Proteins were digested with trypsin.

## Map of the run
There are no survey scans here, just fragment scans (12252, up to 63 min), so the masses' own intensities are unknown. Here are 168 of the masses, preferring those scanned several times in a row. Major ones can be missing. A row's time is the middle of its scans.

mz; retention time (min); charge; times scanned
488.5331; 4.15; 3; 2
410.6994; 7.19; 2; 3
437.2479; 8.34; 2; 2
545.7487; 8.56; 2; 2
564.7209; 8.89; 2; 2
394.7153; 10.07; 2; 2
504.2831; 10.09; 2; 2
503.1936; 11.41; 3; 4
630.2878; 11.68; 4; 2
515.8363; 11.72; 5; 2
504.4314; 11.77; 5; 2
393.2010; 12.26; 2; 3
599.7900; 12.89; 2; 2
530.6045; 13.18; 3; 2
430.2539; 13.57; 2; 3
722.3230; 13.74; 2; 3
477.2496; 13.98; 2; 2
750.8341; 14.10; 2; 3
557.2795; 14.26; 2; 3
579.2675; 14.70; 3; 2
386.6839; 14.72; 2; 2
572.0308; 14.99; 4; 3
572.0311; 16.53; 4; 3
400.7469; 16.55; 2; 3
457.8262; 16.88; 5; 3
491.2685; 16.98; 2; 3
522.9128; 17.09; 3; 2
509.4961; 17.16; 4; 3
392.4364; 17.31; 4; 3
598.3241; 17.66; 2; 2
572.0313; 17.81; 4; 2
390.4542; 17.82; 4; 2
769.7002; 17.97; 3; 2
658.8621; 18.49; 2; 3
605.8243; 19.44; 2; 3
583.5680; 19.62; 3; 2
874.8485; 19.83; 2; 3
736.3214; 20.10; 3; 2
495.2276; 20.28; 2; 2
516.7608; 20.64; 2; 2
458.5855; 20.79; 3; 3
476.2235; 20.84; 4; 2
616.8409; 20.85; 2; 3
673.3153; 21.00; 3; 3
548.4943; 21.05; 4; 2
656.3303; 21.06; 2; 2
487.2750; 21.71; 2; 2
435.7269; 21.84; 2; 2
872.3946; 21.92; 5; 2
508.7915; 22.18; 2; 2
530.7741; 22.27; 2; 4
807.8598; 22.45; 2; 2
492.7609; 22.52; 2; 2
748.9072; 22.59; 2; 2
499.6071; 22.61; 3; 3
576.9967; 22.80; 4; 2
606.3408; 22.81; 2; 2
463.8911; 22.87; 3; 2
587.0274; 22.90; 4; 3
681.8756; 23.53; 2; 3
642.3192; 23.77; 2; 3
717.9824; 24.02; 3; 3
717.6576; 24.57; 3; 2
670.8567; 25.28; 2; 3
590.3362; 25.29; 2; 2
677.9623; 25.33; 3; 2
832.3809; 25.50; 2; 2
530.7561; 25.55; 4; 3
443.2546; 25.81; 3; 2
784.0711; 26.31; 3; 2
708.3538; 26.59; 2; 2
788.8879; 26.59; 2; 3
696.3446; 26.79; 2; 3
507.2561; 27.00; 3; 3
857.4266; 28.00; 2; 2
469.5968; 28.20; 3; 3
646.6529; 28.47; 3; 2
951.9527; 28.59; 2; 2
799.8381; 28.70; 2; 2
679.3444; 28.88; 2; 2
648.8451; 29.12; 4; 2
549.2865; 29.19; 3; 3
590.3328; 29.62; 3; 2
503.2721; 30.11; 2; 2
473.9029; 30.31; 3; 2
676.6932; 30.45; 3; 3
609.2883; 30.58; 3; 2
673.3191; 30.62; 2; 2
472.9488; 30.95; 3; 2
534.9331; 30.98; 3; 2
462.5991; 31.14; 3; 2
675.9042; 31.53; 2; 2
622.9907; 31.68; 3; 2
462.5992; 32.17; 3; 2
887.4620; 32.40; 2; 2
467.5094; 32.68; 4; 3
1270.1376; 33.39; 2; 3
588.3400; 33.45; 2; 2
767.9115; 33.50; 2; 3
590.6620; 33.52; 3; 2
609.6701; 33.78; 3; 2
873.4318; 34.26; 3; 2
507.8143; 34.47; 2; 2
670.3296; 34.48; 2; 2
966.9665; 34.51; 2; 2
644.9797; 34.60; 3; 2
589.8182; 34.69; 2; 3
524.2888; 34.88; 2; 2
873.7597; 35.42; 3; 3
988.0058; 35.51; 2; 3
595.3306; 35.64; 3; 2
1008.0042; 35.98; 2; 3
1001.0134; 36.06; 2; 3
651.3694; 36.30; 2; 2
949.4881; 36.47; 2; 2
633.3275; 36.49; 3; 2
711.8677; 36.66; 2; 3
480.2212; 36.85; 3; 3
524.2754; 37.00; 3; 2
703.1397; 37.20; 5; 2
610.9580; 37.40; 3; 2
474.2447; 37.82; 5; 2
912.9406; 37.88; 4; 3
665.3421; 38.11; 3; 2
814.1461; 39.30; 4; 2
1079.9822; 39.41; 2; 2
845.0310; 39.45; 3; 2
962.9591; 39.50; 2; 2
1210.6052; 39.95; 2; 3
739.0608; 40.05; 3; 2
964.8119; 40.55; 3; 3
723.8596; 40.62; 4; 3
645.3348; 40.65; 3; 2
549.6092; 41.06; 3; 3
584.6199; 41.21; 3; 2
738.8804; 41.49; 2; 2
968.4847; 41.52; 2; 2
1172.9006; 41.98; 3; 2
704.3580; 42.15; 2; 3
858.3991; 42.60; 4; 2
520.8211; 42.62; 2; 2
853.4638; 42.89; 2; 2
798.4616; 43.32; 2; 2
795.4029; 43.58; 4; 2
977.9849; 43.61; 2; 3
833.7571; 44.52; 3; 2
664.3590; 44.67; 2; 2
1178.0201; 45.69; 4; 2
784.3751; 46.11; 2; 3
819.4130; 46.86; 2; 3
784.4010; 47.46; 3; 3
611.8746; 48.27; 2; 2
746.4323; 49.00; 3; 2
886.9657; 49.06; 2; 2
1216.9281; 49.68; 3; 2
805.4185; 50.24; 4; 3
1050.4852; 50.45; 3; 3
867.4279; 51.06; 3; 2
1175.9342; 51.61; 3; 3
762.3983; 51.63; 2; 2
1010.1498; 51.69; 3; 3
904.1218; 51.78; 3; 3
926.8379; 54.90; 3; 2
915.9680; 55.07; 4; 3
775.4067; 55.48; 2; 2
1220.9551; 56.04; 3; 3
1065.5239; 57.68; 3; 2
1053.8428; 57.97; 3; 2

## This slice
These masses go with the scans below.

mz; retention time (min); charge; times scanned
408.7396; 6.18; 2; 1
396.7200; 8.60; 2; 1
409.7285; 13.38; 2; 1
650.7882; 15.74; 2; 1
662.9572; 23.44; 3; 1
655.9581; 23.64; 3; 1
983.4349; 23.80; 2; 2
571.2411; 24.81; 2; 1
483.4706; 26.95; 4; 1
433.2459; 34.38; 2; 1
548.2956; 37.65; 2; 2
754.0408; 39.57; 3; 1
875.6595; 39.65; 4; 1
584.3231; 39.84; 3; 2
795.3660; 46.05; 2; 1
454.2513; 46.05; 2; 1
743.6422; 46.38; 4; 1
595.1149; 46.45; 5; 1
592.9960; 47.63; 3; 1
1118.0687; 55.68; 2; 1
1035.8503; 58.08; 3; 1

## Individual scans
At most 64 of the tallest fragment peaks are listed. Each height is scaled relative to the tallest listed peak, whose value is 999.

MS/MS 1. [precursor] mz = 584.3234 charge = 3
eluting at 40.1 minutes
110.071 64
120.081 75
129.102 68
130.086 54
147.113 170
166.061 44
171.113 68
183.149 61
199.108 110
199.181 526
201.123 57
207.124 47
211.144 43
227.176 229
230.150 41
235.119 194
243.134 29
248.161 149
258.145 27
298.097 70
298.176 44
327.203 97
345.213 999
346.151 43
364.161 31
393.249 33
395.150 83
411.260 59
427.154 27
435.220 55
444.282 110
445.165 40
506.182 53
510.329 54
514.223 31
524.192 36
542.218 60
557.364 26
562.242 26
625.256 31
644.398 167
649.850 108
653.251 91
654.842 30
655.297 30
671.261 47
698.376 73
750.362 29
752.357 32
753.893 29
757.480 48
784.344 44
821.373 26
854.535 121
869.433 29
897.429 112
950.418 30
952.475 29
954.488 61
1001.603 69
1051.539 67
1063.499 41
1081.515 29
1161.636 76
Sequence: LLEPHC[Carbamidomethyl]FPLSLVPTK
Estimated probability: 0.99
What each peak is: 110.071 [H immonium], 120.081 [F immonium], 129.102 [y(1)-H2O], 130.086 [y(1)-NH3], 147.113 [y(1)], 171.113 [PT-CO internal], 183.149 [PL-CO internal], 199.108 [PT internal], 199.181 [a(2)], 201.123 [LS internal], 207.124 [PH-CO internal], 211.144 [PL internal], 227.176 [b(2)], 230.150 [y(2)-H2O], 235.119 [PH internal], 243.134 [LE internal], 248.161 [y(2)], 298.097 [HC[Carbamidomethyl] internal], 298.176 [PLS internal], 327.203 [y(3)-H2O], 345.213 [y(3)], 346.151 [EPH-H2O internal], 364.161 [EPH internal], 395.150 [PHC[Carbamidomethyl] internal], 411.260 [PLSL internal], 444.282 [y(4)], 445.165 [HC[Carbamidomethyl]F internal], 510.329 [PLSLV internal], 524.192 [EPHC[Carbamidomethyl] internal], 542.218 [PHC[Carbamidomethyl]F internal], 557.364 [y(5)], 644.398 [y(6)], 649.850 [y(11)^2+], 698.376 [y(12)^2+], 750.362 [b(6)], 752.357 [PHC[Carbamidomethyl]FPL internal], 753.893 [y(13)-H2O^2+], 757.480 [y(7)], 854.535 [y(8)], 869.433 [a(7)], 897.429 [b(7)], 1001.603 [y(9)], 1161.636 [y(10)]

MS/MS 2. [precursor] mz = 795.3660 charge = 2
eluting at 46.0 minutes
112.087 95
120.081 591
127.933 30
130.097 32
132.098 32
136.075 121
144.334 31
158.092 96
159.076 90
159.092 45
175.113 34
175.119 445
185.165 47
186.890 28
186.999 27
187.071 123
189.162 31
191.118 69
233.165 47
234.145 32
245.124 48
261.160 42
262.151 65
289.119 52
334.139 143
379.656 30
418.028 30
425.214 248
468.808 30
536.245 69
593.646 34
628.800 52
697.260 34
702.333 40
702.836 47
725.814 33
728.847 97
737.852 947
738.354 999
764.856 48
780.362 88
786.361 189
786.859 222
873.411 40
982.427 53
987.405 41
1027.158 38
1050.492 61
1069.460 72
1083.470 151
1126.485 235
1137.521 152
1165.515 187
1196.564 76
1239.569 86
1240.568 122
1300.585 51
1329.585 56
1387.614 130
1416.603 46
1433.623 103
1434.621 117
Sequence: DAFLGSFLYEYSR with a sodium ion in place of a proton (+21.982 Da); the site is not settled
Estimated probability: 0.90
What each peak is: 112.087 [R-NH3 immonium], 120.081 [F immonium], 136.075 [Y immonium], 158.092 [y(1)-NH3], 159.076 [a(2)], 175.119 [y(1)], 187.071 [b(2)], 233.165 [FL-CO internal], 245.124 [y(2)-NH3], 261.160 [FL internal], 262.151 [y(2)], 334.139 [b(3)], 425.214 [y(3)], 628.800 [y(10)^2+], 702.333 [y(11)^2+], 702.836 [y(11)^2+ isotope], 728.847 [y(12)-H2O^2+], 737.852 [y(12)^2+], 738.354 [y(12)^2+ isotope], 786.361 [prec-H2O^2+], 786.859 [prec-NH3^2+], 982.427 [y(7)-NH3], 1069.460 [y(8)-NH3], 1126.485 [y(9)-NH3], 1137.521 [a(10)], 1165.515 [b(10)], 1239.569 [y(10)-NH3], 1240.568 [y(10)-NH3 isotope]

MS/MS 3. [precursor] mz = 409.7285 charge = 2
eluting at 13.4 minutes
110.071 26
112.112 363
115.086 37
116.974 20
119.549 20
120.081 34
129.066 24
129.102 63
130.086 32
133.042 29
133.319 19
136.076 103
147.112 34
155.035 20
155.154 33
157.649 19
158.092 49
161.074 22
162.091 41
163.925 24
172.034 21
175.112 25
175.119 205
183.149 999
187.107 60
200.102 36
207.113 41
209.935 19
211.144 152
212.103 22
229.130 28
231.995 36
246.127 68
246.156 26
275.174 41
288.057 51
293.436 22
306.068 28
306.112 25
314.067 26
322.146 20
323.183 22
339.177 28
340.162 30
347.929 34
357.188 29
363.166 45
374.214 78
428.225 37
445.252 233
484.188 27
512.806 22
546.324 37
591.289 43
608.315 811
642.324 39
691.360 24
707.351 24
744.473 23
Sequence: [Delta:H(2)C(2)]-ALYAQAR
Estimated probability: 0.85
What each peak is: 136.076 [Y immonium], 158.092 [y(1)-NH3], 175.119 [y(1)], 183.149 [a(2)], 200.102 [AQ internal], 211.144 [b(2)], 229.130 [y(2)-NH3], 246.156 [y(2)], 357.188 [y(3)-NH3], 363.166 [YAQ internal], 428.225 [y(4)-NH3], 591.289 [y(5)-NH3], 608.315 [y(5)]

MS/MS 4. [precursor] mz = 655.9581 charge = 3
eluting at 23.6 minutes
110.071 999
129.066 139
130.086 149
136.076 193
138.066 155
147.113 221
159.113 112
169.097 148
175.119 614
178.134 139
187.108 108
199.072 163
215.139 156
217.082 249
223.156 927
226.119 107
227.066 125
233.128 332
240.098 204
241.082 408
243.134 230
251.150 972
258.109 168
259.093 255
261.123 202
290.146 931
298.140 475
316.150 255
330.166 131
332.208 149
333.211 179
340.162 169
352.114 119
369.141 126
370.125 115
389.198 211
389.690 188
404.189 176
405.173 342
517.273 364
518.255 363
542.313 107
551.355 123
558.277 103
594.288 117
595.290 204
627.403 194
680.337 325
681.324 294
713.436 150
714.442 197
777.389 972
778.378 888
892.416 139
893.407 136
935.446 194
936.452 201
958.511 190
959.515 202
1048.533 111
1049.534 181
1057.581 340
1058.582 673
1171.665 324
Sequence: VSEIEEEQEDPYLN[Deamidated]DR
Estimated probability: 0.45
Runners-up: VSEIEEEQ[Deamidated]EDPYLNDR, 0.40
Too few site-determining ions to place the modification firmly.
What each peak is (best match): 136.076 [Y immonium], 159.113 [a(2)], 169.097 [b(2)-H2O], 175.119 [y(1)], 187.108 [b(2)], 290.146 [y(2)], 298.140 [b(3)-H2O], 316.150 [b(3)], 330.166 [SEI internal], 389.690 [y(6)^2+], 405.173 [y(3)], 518.255 [y(4)], 558.277 [b(5)], 681.324 [y(5)], 778.378 [y(6)], 893.407 [y(7)]

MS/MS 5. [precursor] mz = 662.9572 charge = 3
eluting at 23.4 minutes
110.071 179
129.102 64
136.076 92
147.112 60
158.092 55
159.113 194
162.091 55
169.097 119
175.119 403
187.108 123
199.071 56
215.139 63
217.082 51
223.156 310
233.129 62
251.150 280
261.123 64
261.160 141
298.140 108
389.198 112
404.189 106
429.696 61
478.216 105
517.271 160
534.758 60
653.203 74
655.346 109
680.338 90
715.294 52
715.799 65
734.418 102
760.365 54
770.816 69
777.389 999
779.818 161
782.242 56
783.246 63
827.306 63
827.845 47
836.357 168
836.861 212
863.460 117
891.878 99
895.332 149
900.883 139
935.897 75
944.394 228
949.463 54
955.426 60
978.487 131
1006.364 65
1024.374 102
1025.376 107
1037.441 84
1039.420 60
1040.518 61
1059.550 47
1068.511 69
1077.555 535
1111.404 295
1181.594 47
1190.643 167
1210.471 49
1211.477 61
Sequence: VSEIEEEQEDPYLNDR and a sodium ion in place of a proton (+21.982 Da), position not fixed by the fragments
Estimated probability: 0.90
What each peak is: 136.076 [Y immonium], 158.092 [y(1)-NH3], 159.113 [a(2)], 169.097 [b(2)-H2O], 175.119 [y(1)], 187.108 [b(2)], 199.071 [SE-H2O internal], 217.082 [SE internal], 233.129 [PY-CO internal], 261.123 [PY internal], 298.140 [b(3)-H2O], 389.198 [y(6)^2+], 404.189 [y(3)], 517.271 [y(4)], 680.338 [y(5)], 715.294 [y(11)^2+], 715.799 [y(11)^2+ isotope], 760.365 [y(6)-NH3], 770.816 [y(12)-H2O^2+], 777.389 [y(6)], 779.818 [y(12)^2+], 827.845 [y(13)-NH3^2+], 836.357 [y(13)^2+], 836.861 [y(13)^2+ isotope], 891.878 [y(14)-H2O^2+], 900.883 [y(14)^2+], 944.394 [y(15)^2+], 1210.471 [b(10)], 1211.477 [b(10) isotope]

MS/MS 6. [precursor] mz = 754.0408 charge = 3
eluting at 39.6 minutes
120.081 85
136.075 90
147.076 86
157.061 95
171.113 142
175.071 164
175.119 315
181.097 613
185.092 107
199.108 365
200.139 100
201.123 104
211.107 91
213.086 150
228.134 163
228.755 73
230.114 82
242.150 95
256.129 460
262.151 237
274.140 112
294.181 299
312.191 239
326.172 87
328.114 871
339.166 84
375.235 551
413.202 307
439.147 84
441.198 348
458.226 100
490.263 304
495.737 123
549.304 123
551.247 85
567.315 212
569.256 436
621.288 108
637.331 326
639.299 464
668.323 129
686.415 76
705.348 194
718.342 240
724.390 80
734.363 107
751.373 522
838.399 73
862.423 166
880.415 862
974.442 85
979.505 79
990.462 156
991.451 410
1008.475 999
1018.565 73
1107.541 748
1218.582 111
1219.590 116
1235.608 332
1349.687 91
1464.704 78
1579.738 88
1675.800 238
Sequence: SSVPTLPDDIQVQENFDLSR
Estimated probability: 0.99
What each peak is: 120.081 [F immonium], 147.076 [a(2)], 157.061 [b(2)-H2O], 171.113 [PT-CO internal], 175.071 [b(2)], 175.119 [y(1)], 181.097 [PT-H2O internal], 185.092 [PD-CO internal], 199.108 [PT internal], 200.139 [QV-CO internal], 201.123 [LS internal], 213.086 [PD internal], 228.134 [QV internal], 242.150 [IQ internal], 256.129 [b(3)-H2O], 262.151 [y(2)], 274.140 [b(3)], 294.181 [PTL-H2O internal], 312.191 [PTL internal], 326.172 [LPD internal], 328.114 [PDD internal], 375.235 [y(3)], 441.198 [LPDD internal], 490.263 [y(4)], 495.737 [y(8)-H2O^2+], 567.315 [b(6)-H2O], 569.256 [PDDIQ internal], 637.331 [y(5)], 639.299 [PTLPDD internal], 668.323 [PDDIQV internal], 751.373 [y(6)], 838.399 [y(14)^2+], 880.415 [y(7)], 990.462 [y(8)-H2O], 991.451 [y(8)-NH3], 1008.475 [y(8)], 1107.541 [y(9)], 1218.582 [y(10)-NH3], 1219.590 [y(10)-NH3 isotope], 1235.608 [y(10)], 1675.800 [y(14)]

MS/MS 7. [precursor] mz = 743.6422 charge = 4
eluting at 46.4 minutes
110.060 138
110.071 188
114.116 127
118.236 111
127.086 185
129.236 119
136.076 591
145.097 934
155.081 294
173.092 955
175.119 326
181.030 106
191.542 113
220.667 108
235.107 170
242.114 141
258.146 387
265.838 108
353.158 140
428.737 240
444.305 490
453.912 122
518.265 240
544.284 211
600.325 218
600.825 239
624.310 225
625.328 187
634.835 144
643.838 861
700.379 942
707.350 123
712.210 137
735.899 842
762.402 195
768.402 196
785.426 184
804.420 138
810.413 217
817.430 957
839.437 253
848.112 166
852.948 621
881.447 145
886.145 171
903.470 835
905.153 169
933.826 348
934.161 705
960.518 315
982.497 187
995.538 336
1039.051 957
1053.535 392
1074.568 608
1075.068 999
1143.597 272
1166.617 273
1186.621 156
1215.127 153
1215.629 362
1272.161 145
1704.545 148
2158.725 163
Sequence: ATSGLLGSHASAITAYALSLTEAPEDLRR
Estimated probability: 0.99
What each peak is: 110.071 [H immonium], 136.076 [Y immonium], 145.097 [a(2)], 155.081 [b(2)-H2O], 173.092 [b(2)], 175.119 [y(1)], 235.107 [AY internal], 242.114 [b(3)-H2O], 258.146 [SGL internal], 353.158 [GSHA internal], 428.737 [y(7)^2+], 444.305 [y(3)], 518.265 [b(12)-H2O^2+], 625.328 [b(14)-H2O^2+], 634.835 [y(11)-H2O^2+], 643.838 [y(11)^2+], 700.379 [y(12)^2+], 735.899 [y(13)^2+], 762.402 [y(21)^3+], 768.402 [y(6)-NH3], 785.426 [y(6)], 810.413 [y(23)^3+], 817.430 [y(14)^2+], 839.437 [y(7)-NH3], 848.112 [y(24)^3+], 852.948 [y(15)^2+], 903.470 [y(16)^2+], 933.826 [y(27)^3+], 934.161 [y(27)^3+ isotope], 982.497 [b(11)], 995.538 [y(18)^2+], 1039.051 [y(19)^2+], 1053.535 [b(12)], 1074.568 [y(20)^2+], 1075.068 [y(20)^2+ isotope], 1166.617 [b(13)], 1186.621 [y(22)^2+], 1215.127 [y(23)^2+], 1215.629 [y(23)^2+ isotope]

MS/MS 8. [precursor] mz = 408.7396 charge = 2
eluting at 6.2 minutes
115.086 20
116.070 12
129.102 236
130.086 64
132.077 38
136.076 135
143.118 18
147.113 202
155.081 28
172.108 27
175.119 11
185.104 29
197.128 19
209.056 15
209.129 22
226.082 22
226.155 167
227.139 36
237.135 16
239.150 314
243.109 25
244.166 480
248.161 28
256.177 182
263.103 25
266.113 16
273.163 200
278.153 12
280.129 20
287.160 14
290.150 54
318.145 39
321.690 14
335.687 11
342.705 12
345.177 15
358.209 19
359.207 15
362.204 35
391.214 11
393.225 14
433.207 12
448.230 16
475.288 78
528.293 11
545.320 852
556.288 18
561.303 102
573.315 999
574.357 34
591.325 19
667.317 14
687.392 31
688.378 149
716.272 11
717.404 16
Sequence: VRPGYPK
Estimated probability: 0.85
What each peak is: 129.102 [y(1)-H2O], 130.086 [y(1)-NH3], 136.076 [Y immonium], 147.113 [y(1)], 155.081 [PG internal], 226.155 [y(2)-H2O], 227.139 [y(2)-NH3], 239.150 [b(2)-NH3], 244.166 [y(2)], 256.177 [b(2)], 278.153 [b(5)-H2O^2+], 287.160 [b(5)^2+], 318.145 [PGY internal], 335.687 [b(6)^2+], 359.207 [y(6)^2+], 393.225 [b(4)-NH3], 545.320 [a(5)], 556.288 [b(5)-NH3], 561.303 [y(5)], 573.315 [b(5)], 717.404 [y(6)]

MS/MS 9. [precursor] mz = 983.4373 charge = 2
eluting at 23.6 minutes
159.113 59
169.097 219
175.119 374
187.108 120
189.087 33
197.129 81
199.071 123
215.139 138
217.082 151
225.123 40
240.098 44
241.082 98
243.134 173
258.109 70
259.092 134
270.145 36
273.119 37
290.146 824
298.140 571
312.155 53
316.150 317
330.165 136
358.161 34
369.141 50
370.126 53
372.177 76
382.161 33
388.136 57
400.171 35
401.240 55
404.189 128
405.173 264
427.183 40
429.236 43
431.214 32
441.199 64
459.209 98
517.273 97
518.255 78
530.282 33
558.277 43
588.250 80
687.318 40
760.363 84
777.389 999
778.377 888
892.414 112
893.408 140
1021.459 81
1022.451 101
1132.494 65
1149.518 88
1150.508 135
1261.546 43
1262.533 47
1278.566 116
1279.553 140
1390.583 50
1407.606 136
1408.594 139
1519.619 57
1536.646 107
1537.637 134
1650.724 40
Sequence: VSEIEEEQEDPYLN[Deamidated]DR
Estimated probability: 0.85
What each peak is: 159.113 [a(2)], 169.097 [b(2)-H2O], 175.119 [y(1)], 187.108 [b(2)], 189.087 [SE-CO internal], 199.071 [SE-H2O internal], 215.139 [EI-CO internal], 217.082 [SE internal], 225.123 [EI-H2O internal], 240.098 [EQ-H2O internal], 241.082 [EE-H2O internal], 243.134 [EI internal], 258.109 [EQ internal], 259.092 [EE internal], 273.119 [y(2)-NH3], 290.146 [y(2)], 298.140 [b(3)-H2O], 312.155 [SEI-H2O internal], 316.150 [b(3)], 330.165 [SEI internal], 370.126 [EEE-H2O internal], 372.177 [EIE internal], 388.136 [EEE internal], 401.240 [a(4)], 405.173 [y(3)], 429.236 [b(4)], 459.209 [SEIE internal], 518.255 [y(4)], 530.282 [a(5)], 558.277 [b(5)], 687.318 [b(6)], 760.363 [y(6)-H2O], 778.377 [y(6)], 893.408 [y(7)], 1022.451 [y(8)], 1132.494 [y(9)-H2O], 1150.508 [y(9)], 1261.546 [y(10)-H2O], 1262.533 [y(10)-NH3], 1279.553 [y(10)], 1390.583 [y(11)-H2O], 1408.594 [y(11)], 1519.619 [y(12)-H2O], 1537.637 [y(12)], 1650.724 [y(13)]

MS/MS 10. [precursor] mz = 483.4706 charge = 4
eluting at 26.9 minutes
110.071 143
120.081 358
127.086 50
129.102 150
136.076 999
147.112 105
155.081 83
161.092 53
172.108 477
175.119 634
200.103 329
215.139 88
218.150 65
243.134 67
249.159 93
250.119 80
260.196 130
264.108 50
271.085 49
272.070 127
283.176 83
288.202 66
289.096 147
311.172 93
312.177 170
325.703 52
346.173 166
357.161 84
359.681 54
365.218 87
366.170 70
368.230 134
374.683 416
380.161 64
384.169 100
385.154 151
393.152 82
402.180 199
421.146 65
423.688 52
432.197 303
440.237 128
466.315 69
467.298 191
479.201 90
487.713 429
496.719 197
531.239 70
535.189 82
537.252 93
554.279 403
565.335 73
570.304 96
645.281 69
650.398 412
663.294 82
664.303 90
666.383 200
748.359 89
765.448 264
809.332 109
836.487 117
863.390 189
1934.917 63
Sequence: QC[Carbamidomethyl]IFNYLEN[Deamidated]GHNQHR
Estimated probability: 0.99
What each peak is: 110.071 [H immonium], 120.081 [F immonium], 136.076 [Y immonium], 175.119 [y(1)], 215.139 [LE-CO internal], 243.134 [LE internal], 271.085 [b(2)-H2O], 272.070 [b(2)-NH3], 289.096 [b(2)], 312.177 [y(2)], 346.173 [y(5)^2+], 366.170 [y(6)-NH3^2+], 374.683 [y(6)^2+], 384.169 [b(3)-H2O], 385.154 [b(3)-NH3], 402.180 [b(3)], 423.688 [y(7)-NH3^2+], 432.197 [y(7)^2+], 440.237 [y(3)], 487.713 [y(8)-H2O^2+], 496.719 [y(8)^2+], 531.239 [b(4)-H2O], 537.252 [y(4)-NH3], 554.279 [y(4)], 645.281 [b(5)-H2O], 663.294 [b(5)], 748.359 [y(6)], 809.332 [b(6)-NH3], 863.390 [y(7)]

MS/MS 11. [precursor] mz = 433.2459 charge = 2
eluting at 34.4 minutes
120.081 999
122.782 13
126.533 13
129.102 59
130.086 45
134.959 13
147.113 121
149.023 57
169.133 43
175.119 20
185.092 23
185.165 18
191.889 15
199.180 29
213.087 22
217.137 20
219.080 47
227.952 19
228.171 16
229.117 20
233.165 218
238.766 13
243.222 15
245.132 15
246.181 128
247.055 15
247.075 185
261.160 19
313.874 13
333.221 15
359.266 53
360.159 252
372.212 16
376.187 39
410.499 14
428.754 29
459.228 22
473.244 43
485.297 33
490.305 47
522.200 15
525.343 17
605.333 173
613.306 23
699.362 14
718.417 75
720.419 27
Sequence: FLDMLVK
Estimated probability: 0.99
What each peak is: 120.081 [F immonium], 129.102 [y(1)-H2O], 130.086 [y(1)-NH3], 147.113 [y(1)], 217.137 [ML-CO internal], 219.080 [DM-CO internal], 228.171 [y(2)-H2O], 229.117 [LD internal], 233.165 [a(2)], 245.132 [ML internal], 246.181 [y(2)], 247.075 [DM internal], 261.160 [b(2)], 359.266 [y(3)], 360.159 [LDM internal], 376.187 [b(3)], 459.228 [DMLV internal], 473.244 [LDML internal], 490.305 [y(4)], 605.333 [y(5)], 718.417 [y(6)]

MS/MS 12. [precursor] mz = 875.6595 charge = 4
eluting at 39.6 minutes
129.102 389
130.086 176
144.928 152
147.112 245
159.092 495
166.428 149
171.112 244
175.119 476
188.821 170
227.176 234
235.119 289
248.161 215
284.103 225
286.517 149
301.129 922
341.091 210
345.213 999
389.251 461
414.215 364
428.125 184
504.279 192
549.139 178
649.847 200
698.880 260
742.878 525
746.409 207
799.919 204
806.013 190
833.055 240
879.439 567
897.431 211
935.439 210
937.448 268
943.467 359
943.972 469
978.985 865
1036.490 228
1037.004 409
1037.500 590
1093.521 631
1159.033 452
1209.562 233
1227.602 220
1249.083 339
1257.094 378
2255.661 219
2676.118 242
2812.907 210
Sequence: WNILESDEPTENDAQC[Carbamidomethyl]LTRPYYSNVDITR
Estimated probability: 0.90
What each peak is: 159.092 [W immonium], 175.119 [y(1)], 227.176 [IL internal], 284.103 [b(2)-NH3], 301.129 [b(2)], 389.251 [y(3)], 414.215 [b(3)], 504.279 [y(4)], 742.878 [y(12)^2+], 879.439 [y(14)^2+], 943.467 [y(15)^2+], 943.972 [y(15)^2+ isotope], 978.985 [y(16)^2+], 1036.490 [y(17)^2+], 1093.521 [y(18)^2+], 1227.602 [y(10)], 1257.094 [y(21)^2+]

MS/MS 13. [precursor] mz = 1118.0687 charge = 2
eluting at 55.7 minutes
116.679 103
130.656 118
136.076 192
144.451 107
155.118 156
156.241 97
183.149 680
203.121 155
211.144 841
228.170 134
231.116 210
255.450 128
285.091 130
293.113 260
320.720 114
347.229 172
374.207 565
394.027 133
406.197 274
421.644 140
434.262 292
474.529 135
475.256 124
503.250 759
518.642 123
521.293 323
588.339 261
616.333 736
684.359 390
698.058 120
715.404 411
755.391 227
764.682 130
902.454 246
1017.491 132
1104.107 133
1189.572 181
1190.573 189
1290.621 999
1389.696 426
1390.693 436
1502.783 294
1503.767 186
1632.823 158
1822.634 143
Sequence: VMPLYELVTATDFAYSSTVK
Estimated probability: 0.99
What each peak is: 136.076 [Y immonium], 203.121 [a(2)], 228.170 [y(2)-H2O], 231.116 [b(2)], 347.229 [y(3)], 374.207 [PLY internal], 406.197 [LYE internal], 434.262 [y(4)], 503.250 [PLYE internal], 521.293 [y(5)], 616.333 [PLYEL internal], 684.359 [y(6)], 715.404 [PLYELV internal], 755.391 [y(7)], 902.454 [y(8)], 1017.491 [y(9)], 1189.572 [y(11)], 1190.573 [y(11) isotope], 1290.621 [y(12)], 1389.696 [y(13)], 1390.693 [y(13) isotope], 1502.783 [y(14)]

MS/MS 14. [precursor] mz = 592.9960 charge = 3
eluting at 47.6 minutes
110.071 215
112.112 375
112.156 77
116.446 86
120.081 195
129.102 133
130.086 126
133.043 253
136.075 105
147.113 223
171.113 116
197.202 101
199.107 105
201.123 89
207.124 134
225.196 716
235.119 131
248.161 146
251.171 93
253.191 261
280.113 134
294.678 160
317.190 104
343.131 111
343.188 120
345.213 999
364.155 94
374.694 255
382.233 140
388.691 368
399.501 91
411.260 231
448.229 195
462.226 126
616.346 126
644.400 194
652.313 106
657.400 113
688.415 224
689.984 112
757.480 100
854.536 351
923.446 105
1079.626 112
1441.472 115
Compared with scan 1, the neutral mass is about 26.02 Da heavier. Shared peaks include scan 1's y(1), y(2), y(3), y(6), y(7) and y(8). Shifted by that mass: that scan's b(2) to 253.191, b(7) to 923.446.
Sequence: [Delta:H(2)C(2)]-LLEPHC[Carbamidomethyl]FPLSLVPTK
Estimated probability: 0.90
What each peak is: 110.071 [H immonium], 112.112 [a(1)], 120.081 [F immonium], 129.102 [y(1)-H2O], 130.086 [y(1)-NH3], 133.043 [C(cam) immonium], 147.113 [y(1)], 171.113 [PT-CO internal], 199.107 [PT internal], 201.123 [LS internal], 207.124 [PH-CO internal], 225.196 [a(2)], 235.119 [PH internal], 248.161 [y(2)], 253.191 [b(2)], 345.213 [y(3)], 382.233 [b(3)], 388.691 [b(6)^2+], 411.260 [PLSL internal], 462.226 [b(7)^2+], 616.346 [b(5)], 644.400 [y(6)], 757.480 [y(7)], 854.536 [y(8)], 923.446 [b(7)]

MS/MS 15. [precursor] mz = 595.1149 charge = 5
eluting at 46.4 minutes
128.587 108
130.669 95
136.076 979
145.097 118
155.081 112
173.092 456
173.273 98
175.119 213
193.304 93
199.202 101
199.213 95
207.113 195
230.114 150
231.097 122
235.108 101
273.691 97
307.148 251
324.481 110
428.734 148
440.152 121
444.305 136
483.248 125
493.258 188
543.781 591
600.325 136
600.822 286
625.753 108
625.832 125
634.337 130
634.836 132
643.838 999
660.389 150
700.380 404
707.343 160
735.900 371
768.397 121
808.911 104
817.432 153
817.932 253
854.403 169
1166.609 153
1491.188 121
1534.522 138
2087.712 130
The same neutral mass as scan 7, in a different charge state and at about the same time. Recurring here: scan 7's b(13), y(1), y(3), y(7)^2+, y(11)^2+, y(12)^2+, y(13)^2+ and y(14)^2+.
Sequence: ATSGLLGSHASAITAYALSLTEAPEDLRR
Estimated probability: 0.90
What each peak is: 136.076 [Y immonium], 145.097 [a(2)], 155.081 [b(2)-H2O], 173.092 [b(2)], 175.119 [y(1)], 207.113 [AY-CO internal], 230.114 [ASA internal], 231.097 [TE internal], 235.108 [AY internal], 428.734 [y(7)^2+], 444.305 [y(3)], 493.258 [y(8)^2+], 543.781 [y(9)^2+], 634.337 [b(14)^2+], 634.836 [y(11)-H2O^2+], 643.838 [y(11)^2+], 700.380 [y(12)^2+], 735.900 [y(13)^2+], 768.397 [y(6)-NH3], 808.911 [y(14)-NH3^2+], 817.432 [y(14)^2+], 817.932 [y(14)^2+ isotope], 1166.609 [b(13)]

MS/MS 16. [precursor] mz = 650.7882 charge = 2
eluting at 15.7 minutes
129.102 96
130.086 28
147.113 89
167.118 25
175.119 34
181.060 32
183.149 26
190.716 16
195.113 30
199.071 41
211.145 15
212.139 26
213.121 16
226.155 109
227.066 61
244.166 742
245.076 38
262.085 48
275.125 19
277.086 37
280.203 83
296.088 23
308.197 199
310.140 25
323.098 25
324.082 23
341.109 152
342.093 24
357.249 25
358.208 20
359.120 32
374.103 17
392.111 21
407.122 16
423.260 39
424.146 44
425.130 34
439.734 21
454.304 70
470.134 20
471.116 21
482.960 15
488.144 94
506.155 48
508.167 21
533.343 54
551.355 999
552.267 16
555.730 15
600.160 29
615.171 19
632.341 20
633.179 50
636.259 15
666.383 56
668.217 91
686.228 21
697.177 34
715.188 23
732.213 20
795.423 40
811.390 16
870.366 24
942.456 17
Sequence: no peptide assigned

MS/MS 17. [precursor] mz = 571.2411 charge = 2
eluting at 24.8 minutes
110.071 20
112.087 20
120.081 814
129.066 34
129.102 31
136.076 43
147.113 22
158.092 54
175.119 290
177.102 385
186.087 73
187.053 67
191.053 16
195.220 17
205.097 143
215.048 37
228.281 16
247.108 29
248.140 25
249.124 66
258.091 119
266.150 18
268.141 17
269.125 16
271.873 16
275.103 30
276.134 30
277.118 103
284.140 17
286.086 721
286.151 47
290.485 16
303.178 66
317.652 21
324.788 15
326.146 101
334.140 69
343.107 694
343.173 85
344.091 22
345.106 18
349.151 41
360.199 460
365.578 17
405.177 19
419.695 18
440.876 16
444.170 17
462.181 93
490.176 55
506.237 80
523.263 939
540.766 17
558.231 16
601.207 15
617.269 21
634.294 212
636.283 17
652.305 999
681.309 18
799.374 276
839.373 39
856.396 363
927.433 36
Sequence: C[Pyro-carbamidomethyl]AAGFEYGQR
Estimated probability: 0.75
What each peak is: 112.087 [R-NH3 immonium], 120.081 [F immonium], 129.066 [AG internal], 136.076 [Y immonium], 158.092 [y(1)-NH3], 175.119 [y(1)], 177.102 [GF-CO internal], 186.087 [GQ internal], 187.053 [a(2)], 205.097 [GF internal], 215.048 [b(2)], 249.124 [FE-CO internal], 258.091 [a(3)], 276.134 [AGF internal], 277.118 [FE internal], 286.086 [b(3)], 286.151 [y(2)-NH3], 303.178 [y(2)], 317.652 [y(5)-H2O^2+], 334.140 [GFE internal], 343.107 [b(4)], 343.173 [y(3)-NH3], 349.151 [YGQ internal], 360.199 [y(3)], 405.177 [AGFE internal], 419.695 [y(7)-H2O^2+], 462.181 [a(5)], 490.176 [b(5)], 506.237 [y(4)-NH3], 523.263 [y(4)], 601.207 [b(6)-H2O], 634.294 [y(5)-H2O], 652.305 [y(5)], 799.374 [y(6)], 839.373 [y(7)-NH3], 856.396 [y(7)], 927.433 [y(8)]

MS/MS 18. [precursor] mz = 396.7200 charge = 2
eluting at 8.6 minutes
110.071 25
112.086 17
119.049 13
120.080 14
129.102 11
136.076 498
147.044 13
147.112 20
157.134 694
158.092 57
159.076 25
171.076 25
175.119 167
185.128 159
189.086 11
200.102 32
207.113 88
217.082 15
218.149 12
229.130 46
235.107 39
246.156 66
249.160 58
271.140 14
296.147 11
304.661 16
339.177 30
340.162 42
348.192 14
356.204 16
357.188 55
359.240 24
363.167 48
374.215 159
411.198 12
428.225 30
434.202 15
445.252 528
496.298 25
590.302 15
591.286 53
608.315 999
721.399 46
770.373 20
Relative to scan 3, this peptide measures about 26.02 Da lighter. Shared peaks include scan 3's y(1), y(2) and y(5). Shifted by that mass: scan 3's b(2) to 185.128.
Sequence: ALYAQAR
Estimated probability: 0.99
What each peak is: 112.086 [R-NH3 immonium], 136.076 [Y immonium], 157.134 [a(2)], 158.092 [y(1)-NH3], 175.119 [y(1)], 185.128 [b(2)], 200.102 [AQ internal], 207.113 [YA-CO internal], 229.130 [y(2)-NH3], 235.107 [YA internal], 246.156 [y(2)], 271.140 [AQA internal], 296.147 [y(5)-NH3^2+], 304.661 [y(5)^2+], 348.192 [b(3)], 356.204 [y(3)-H2O], 357.188 [y(3)-NH3], 363.167 [YAQ internal], 374.215 [y(3)], 428.225 [y(4)-NH3], 434.202 [YAQA internal], 445.252 [y(4)], 591.286 [y(5)-NH3], 608.315 [y(5)], 721.399 [y(6)]

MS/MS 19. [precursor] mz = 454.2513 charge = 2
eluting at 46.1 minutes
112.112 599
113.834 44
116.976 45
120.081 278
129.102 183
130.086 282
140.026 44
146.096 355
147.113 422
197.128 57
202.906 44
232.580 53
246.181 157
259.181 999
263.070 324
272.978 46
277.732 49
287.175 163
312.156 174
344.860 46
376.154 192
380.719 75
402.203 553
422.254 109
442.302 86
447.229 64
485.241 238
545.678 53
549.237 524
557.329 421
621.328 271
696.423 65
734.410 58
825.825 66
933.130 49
Sequence: [Delta:H(2)C(2)]-FLDM[Oxidation]LVK
Estimated probability: 0.90
What each peak is: 120.081 [F immonium], 129.102 [y(1)-H2O], 130.086 [y(1)-NH3], 146.096 [a(1)], 147.113 [y(1)], 246.181 [y(2)], 259.181 [a(2)], 263.070 [DM[Oxidation] internal], 287.175 [b(2)], 376.154 [LDM[Oxidation] internal], 402.203 [b(3)], 422.254 [prec-CH4SO^2+], 442.302 [y(4)-CH4SO], 485.241 [b(4)-CH4SO], 549.237 [b(4)], 557.329 [y(5)-CH4SO], 621.328 [y(5)], 734.410 [y(6)]

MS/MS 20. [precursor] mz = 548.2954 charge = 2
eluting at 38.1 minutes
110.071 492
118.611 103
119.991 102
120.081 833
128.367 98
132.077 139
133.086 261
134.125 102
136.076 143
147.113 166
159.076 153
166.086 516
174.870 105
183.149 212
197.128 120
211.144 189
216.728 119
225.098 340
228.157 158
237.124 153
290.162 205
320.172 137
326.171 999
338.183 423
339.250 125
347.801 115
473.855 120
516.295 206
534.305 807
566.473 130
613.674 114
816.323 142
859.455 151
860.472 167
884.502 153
Sequence: HSIPVPLDAF
Estimated probability: 0.99
What each peak is: 110.071 [H immonium], 120.081 [F immonium], 166.086 [y(1)], 183.149 [IP-CO internal], 197.128 [PV internal], 211.144 [IP internal], 225.098 [b(2)], 237.124 [y(2)], 320.172 [b(3)-H2O], 326.171 [PLD internal], 338.183 [b(3)], 516.295 [b(5)-H2O], 534.305 [b(5)]

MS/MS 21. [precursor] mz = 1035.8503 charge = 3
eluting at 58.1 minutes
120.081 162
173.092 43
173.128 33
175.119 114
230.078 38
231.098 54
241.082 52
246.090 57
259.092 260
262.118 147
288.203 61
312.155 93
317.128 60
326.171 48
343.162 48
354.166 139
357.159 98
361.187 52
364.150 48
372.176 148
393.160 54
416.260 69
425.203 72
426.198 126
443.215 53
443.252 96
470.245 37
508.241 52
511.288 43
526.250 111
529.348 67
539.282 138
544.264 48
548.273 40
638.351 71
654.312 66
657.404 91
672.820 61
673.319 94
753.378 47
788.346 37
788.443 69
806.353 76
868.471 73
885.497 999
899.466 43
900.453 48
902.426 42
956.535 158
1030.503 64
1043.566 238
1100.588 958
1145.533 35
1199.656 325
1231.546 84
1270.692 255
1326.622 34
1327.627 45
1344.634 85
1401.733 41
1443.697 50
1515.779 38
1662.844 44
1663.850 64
Sequence: EELATFDPVDNIVFNMAVGSAPMQLQLR
Estimated probability: 0.99
What each peak is: 120.081 [F immonium], 173.092 [AT internal], 175.119 [y(1)], 230.078 [DN internal], 231.098 [a(2)], 241.082 [b(2)-H2O], 246.090 [NM internal], 259.092 [b(2)], 262.118 [FN internal], 288.203 [y(2)], 312.155 [DPV internal], 317.128 [NMA internal], 343.162 [DNI internal], 354.166 [b(3)-H2O], 357.159 [PMQ internal], 361.187 [VFN internal], 364.150 [TFD internal], 372.176 [b(3)], 393.160 [FNM internal], 416.260 [y(3)], 425.203 [b(4)-H2O], 426.198 [PVDN internal], 443.215 [b(4)], 443.252 [y(7)^2+], 470.245 [PMQL internal], 526.250 [b(5)-H2O], 529.348 [y(4)], 539.282 [PVDNI internal], 544.264 [b(5)], 638.351 [PVDNIV internal], 657.404 [y(5)], 673.319 [b(6)-H2O], 788.346 [b(7)-H2O], 788.443 [y(6)], 806.353 [b(7)], 868.471 [y(7)-NH3], 885.497 [y(7)], 956.535 [y(8)], 1043.566 [y(9)], 1100.588 [y(10)], 1199.656 [y(11)], 1231.546 [b(11)], 1270.692 [y(12)], 1326.622 [b(12)-H2O], 1327.627 [b(12)-H2O isotope], 1344.634 [b(12)], 1401.733 [y(13)], 1443.697 [b(13)], 1515.779 [y(14)], 1662.844 [y(15)], 1663.850 [y(15) isotope]

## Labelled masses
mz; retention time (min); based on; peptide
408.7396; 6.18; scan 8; VRPGYPK
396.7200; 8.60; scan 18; ALYAQAR
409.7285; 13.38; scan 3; [Delta:H(2)C(2)]-ALYAQAR
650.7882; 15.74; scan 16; not assigned
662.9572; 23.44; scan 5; VSEIEEEQEDPYLNDR, carrying a sodium ion in place of a proton (+21.982 Da) at an undetermined site
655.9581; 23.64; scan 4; VSEIEEEQEDPYLN[Deamidated]DR (site uncertain)
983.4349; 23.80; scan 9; VSEIEEEQEDPYLN[Deamidated]DR
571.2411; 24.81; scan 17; C[Pyro-carbamidomethyl]AAGFEYGQR (uncertain)
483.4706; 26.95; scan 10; QC[Carbamidomethyl]IFNYLEN[Deamidated]GHNQHR
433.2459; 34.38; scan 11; FLDMLVK
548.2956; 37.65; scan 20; HSIPVPLDAF
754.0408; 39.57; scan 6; SSVPTLPDDIQVQENFDLSR
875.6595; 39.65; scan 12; WNILESDEPTENDAQC[Carbamidomethyl]LTRPYYSNVDITR
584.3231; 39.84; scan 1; LLEPHC[Carbamidomethyl]FPLSLVPTK
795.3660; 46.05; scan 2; DAFLGSFLYEYSR and a sodium ion in place of a proton (+21.982 Da), position not fixed by the fragments
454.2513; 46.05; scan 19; [Delta:H(2)C(2)]-FLDM[Oxidation]LVK
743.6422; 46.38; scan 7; ATSGLLGSHASAITAYALSLTEAPEDLRR
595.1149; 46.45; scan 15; ATSGLLGSHASAITAYALSLTEAPEDLRR
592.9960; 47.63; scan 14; [Delta:H(2)C(2)]-LLEPHC[Carbamidomethyl]FPLSLVPTK
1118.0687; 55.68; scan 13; VMPLYELVTATDFAYSSTVK
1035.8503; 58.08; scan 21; EELATFDPVDNIVFNMAVGSAPMQLQLR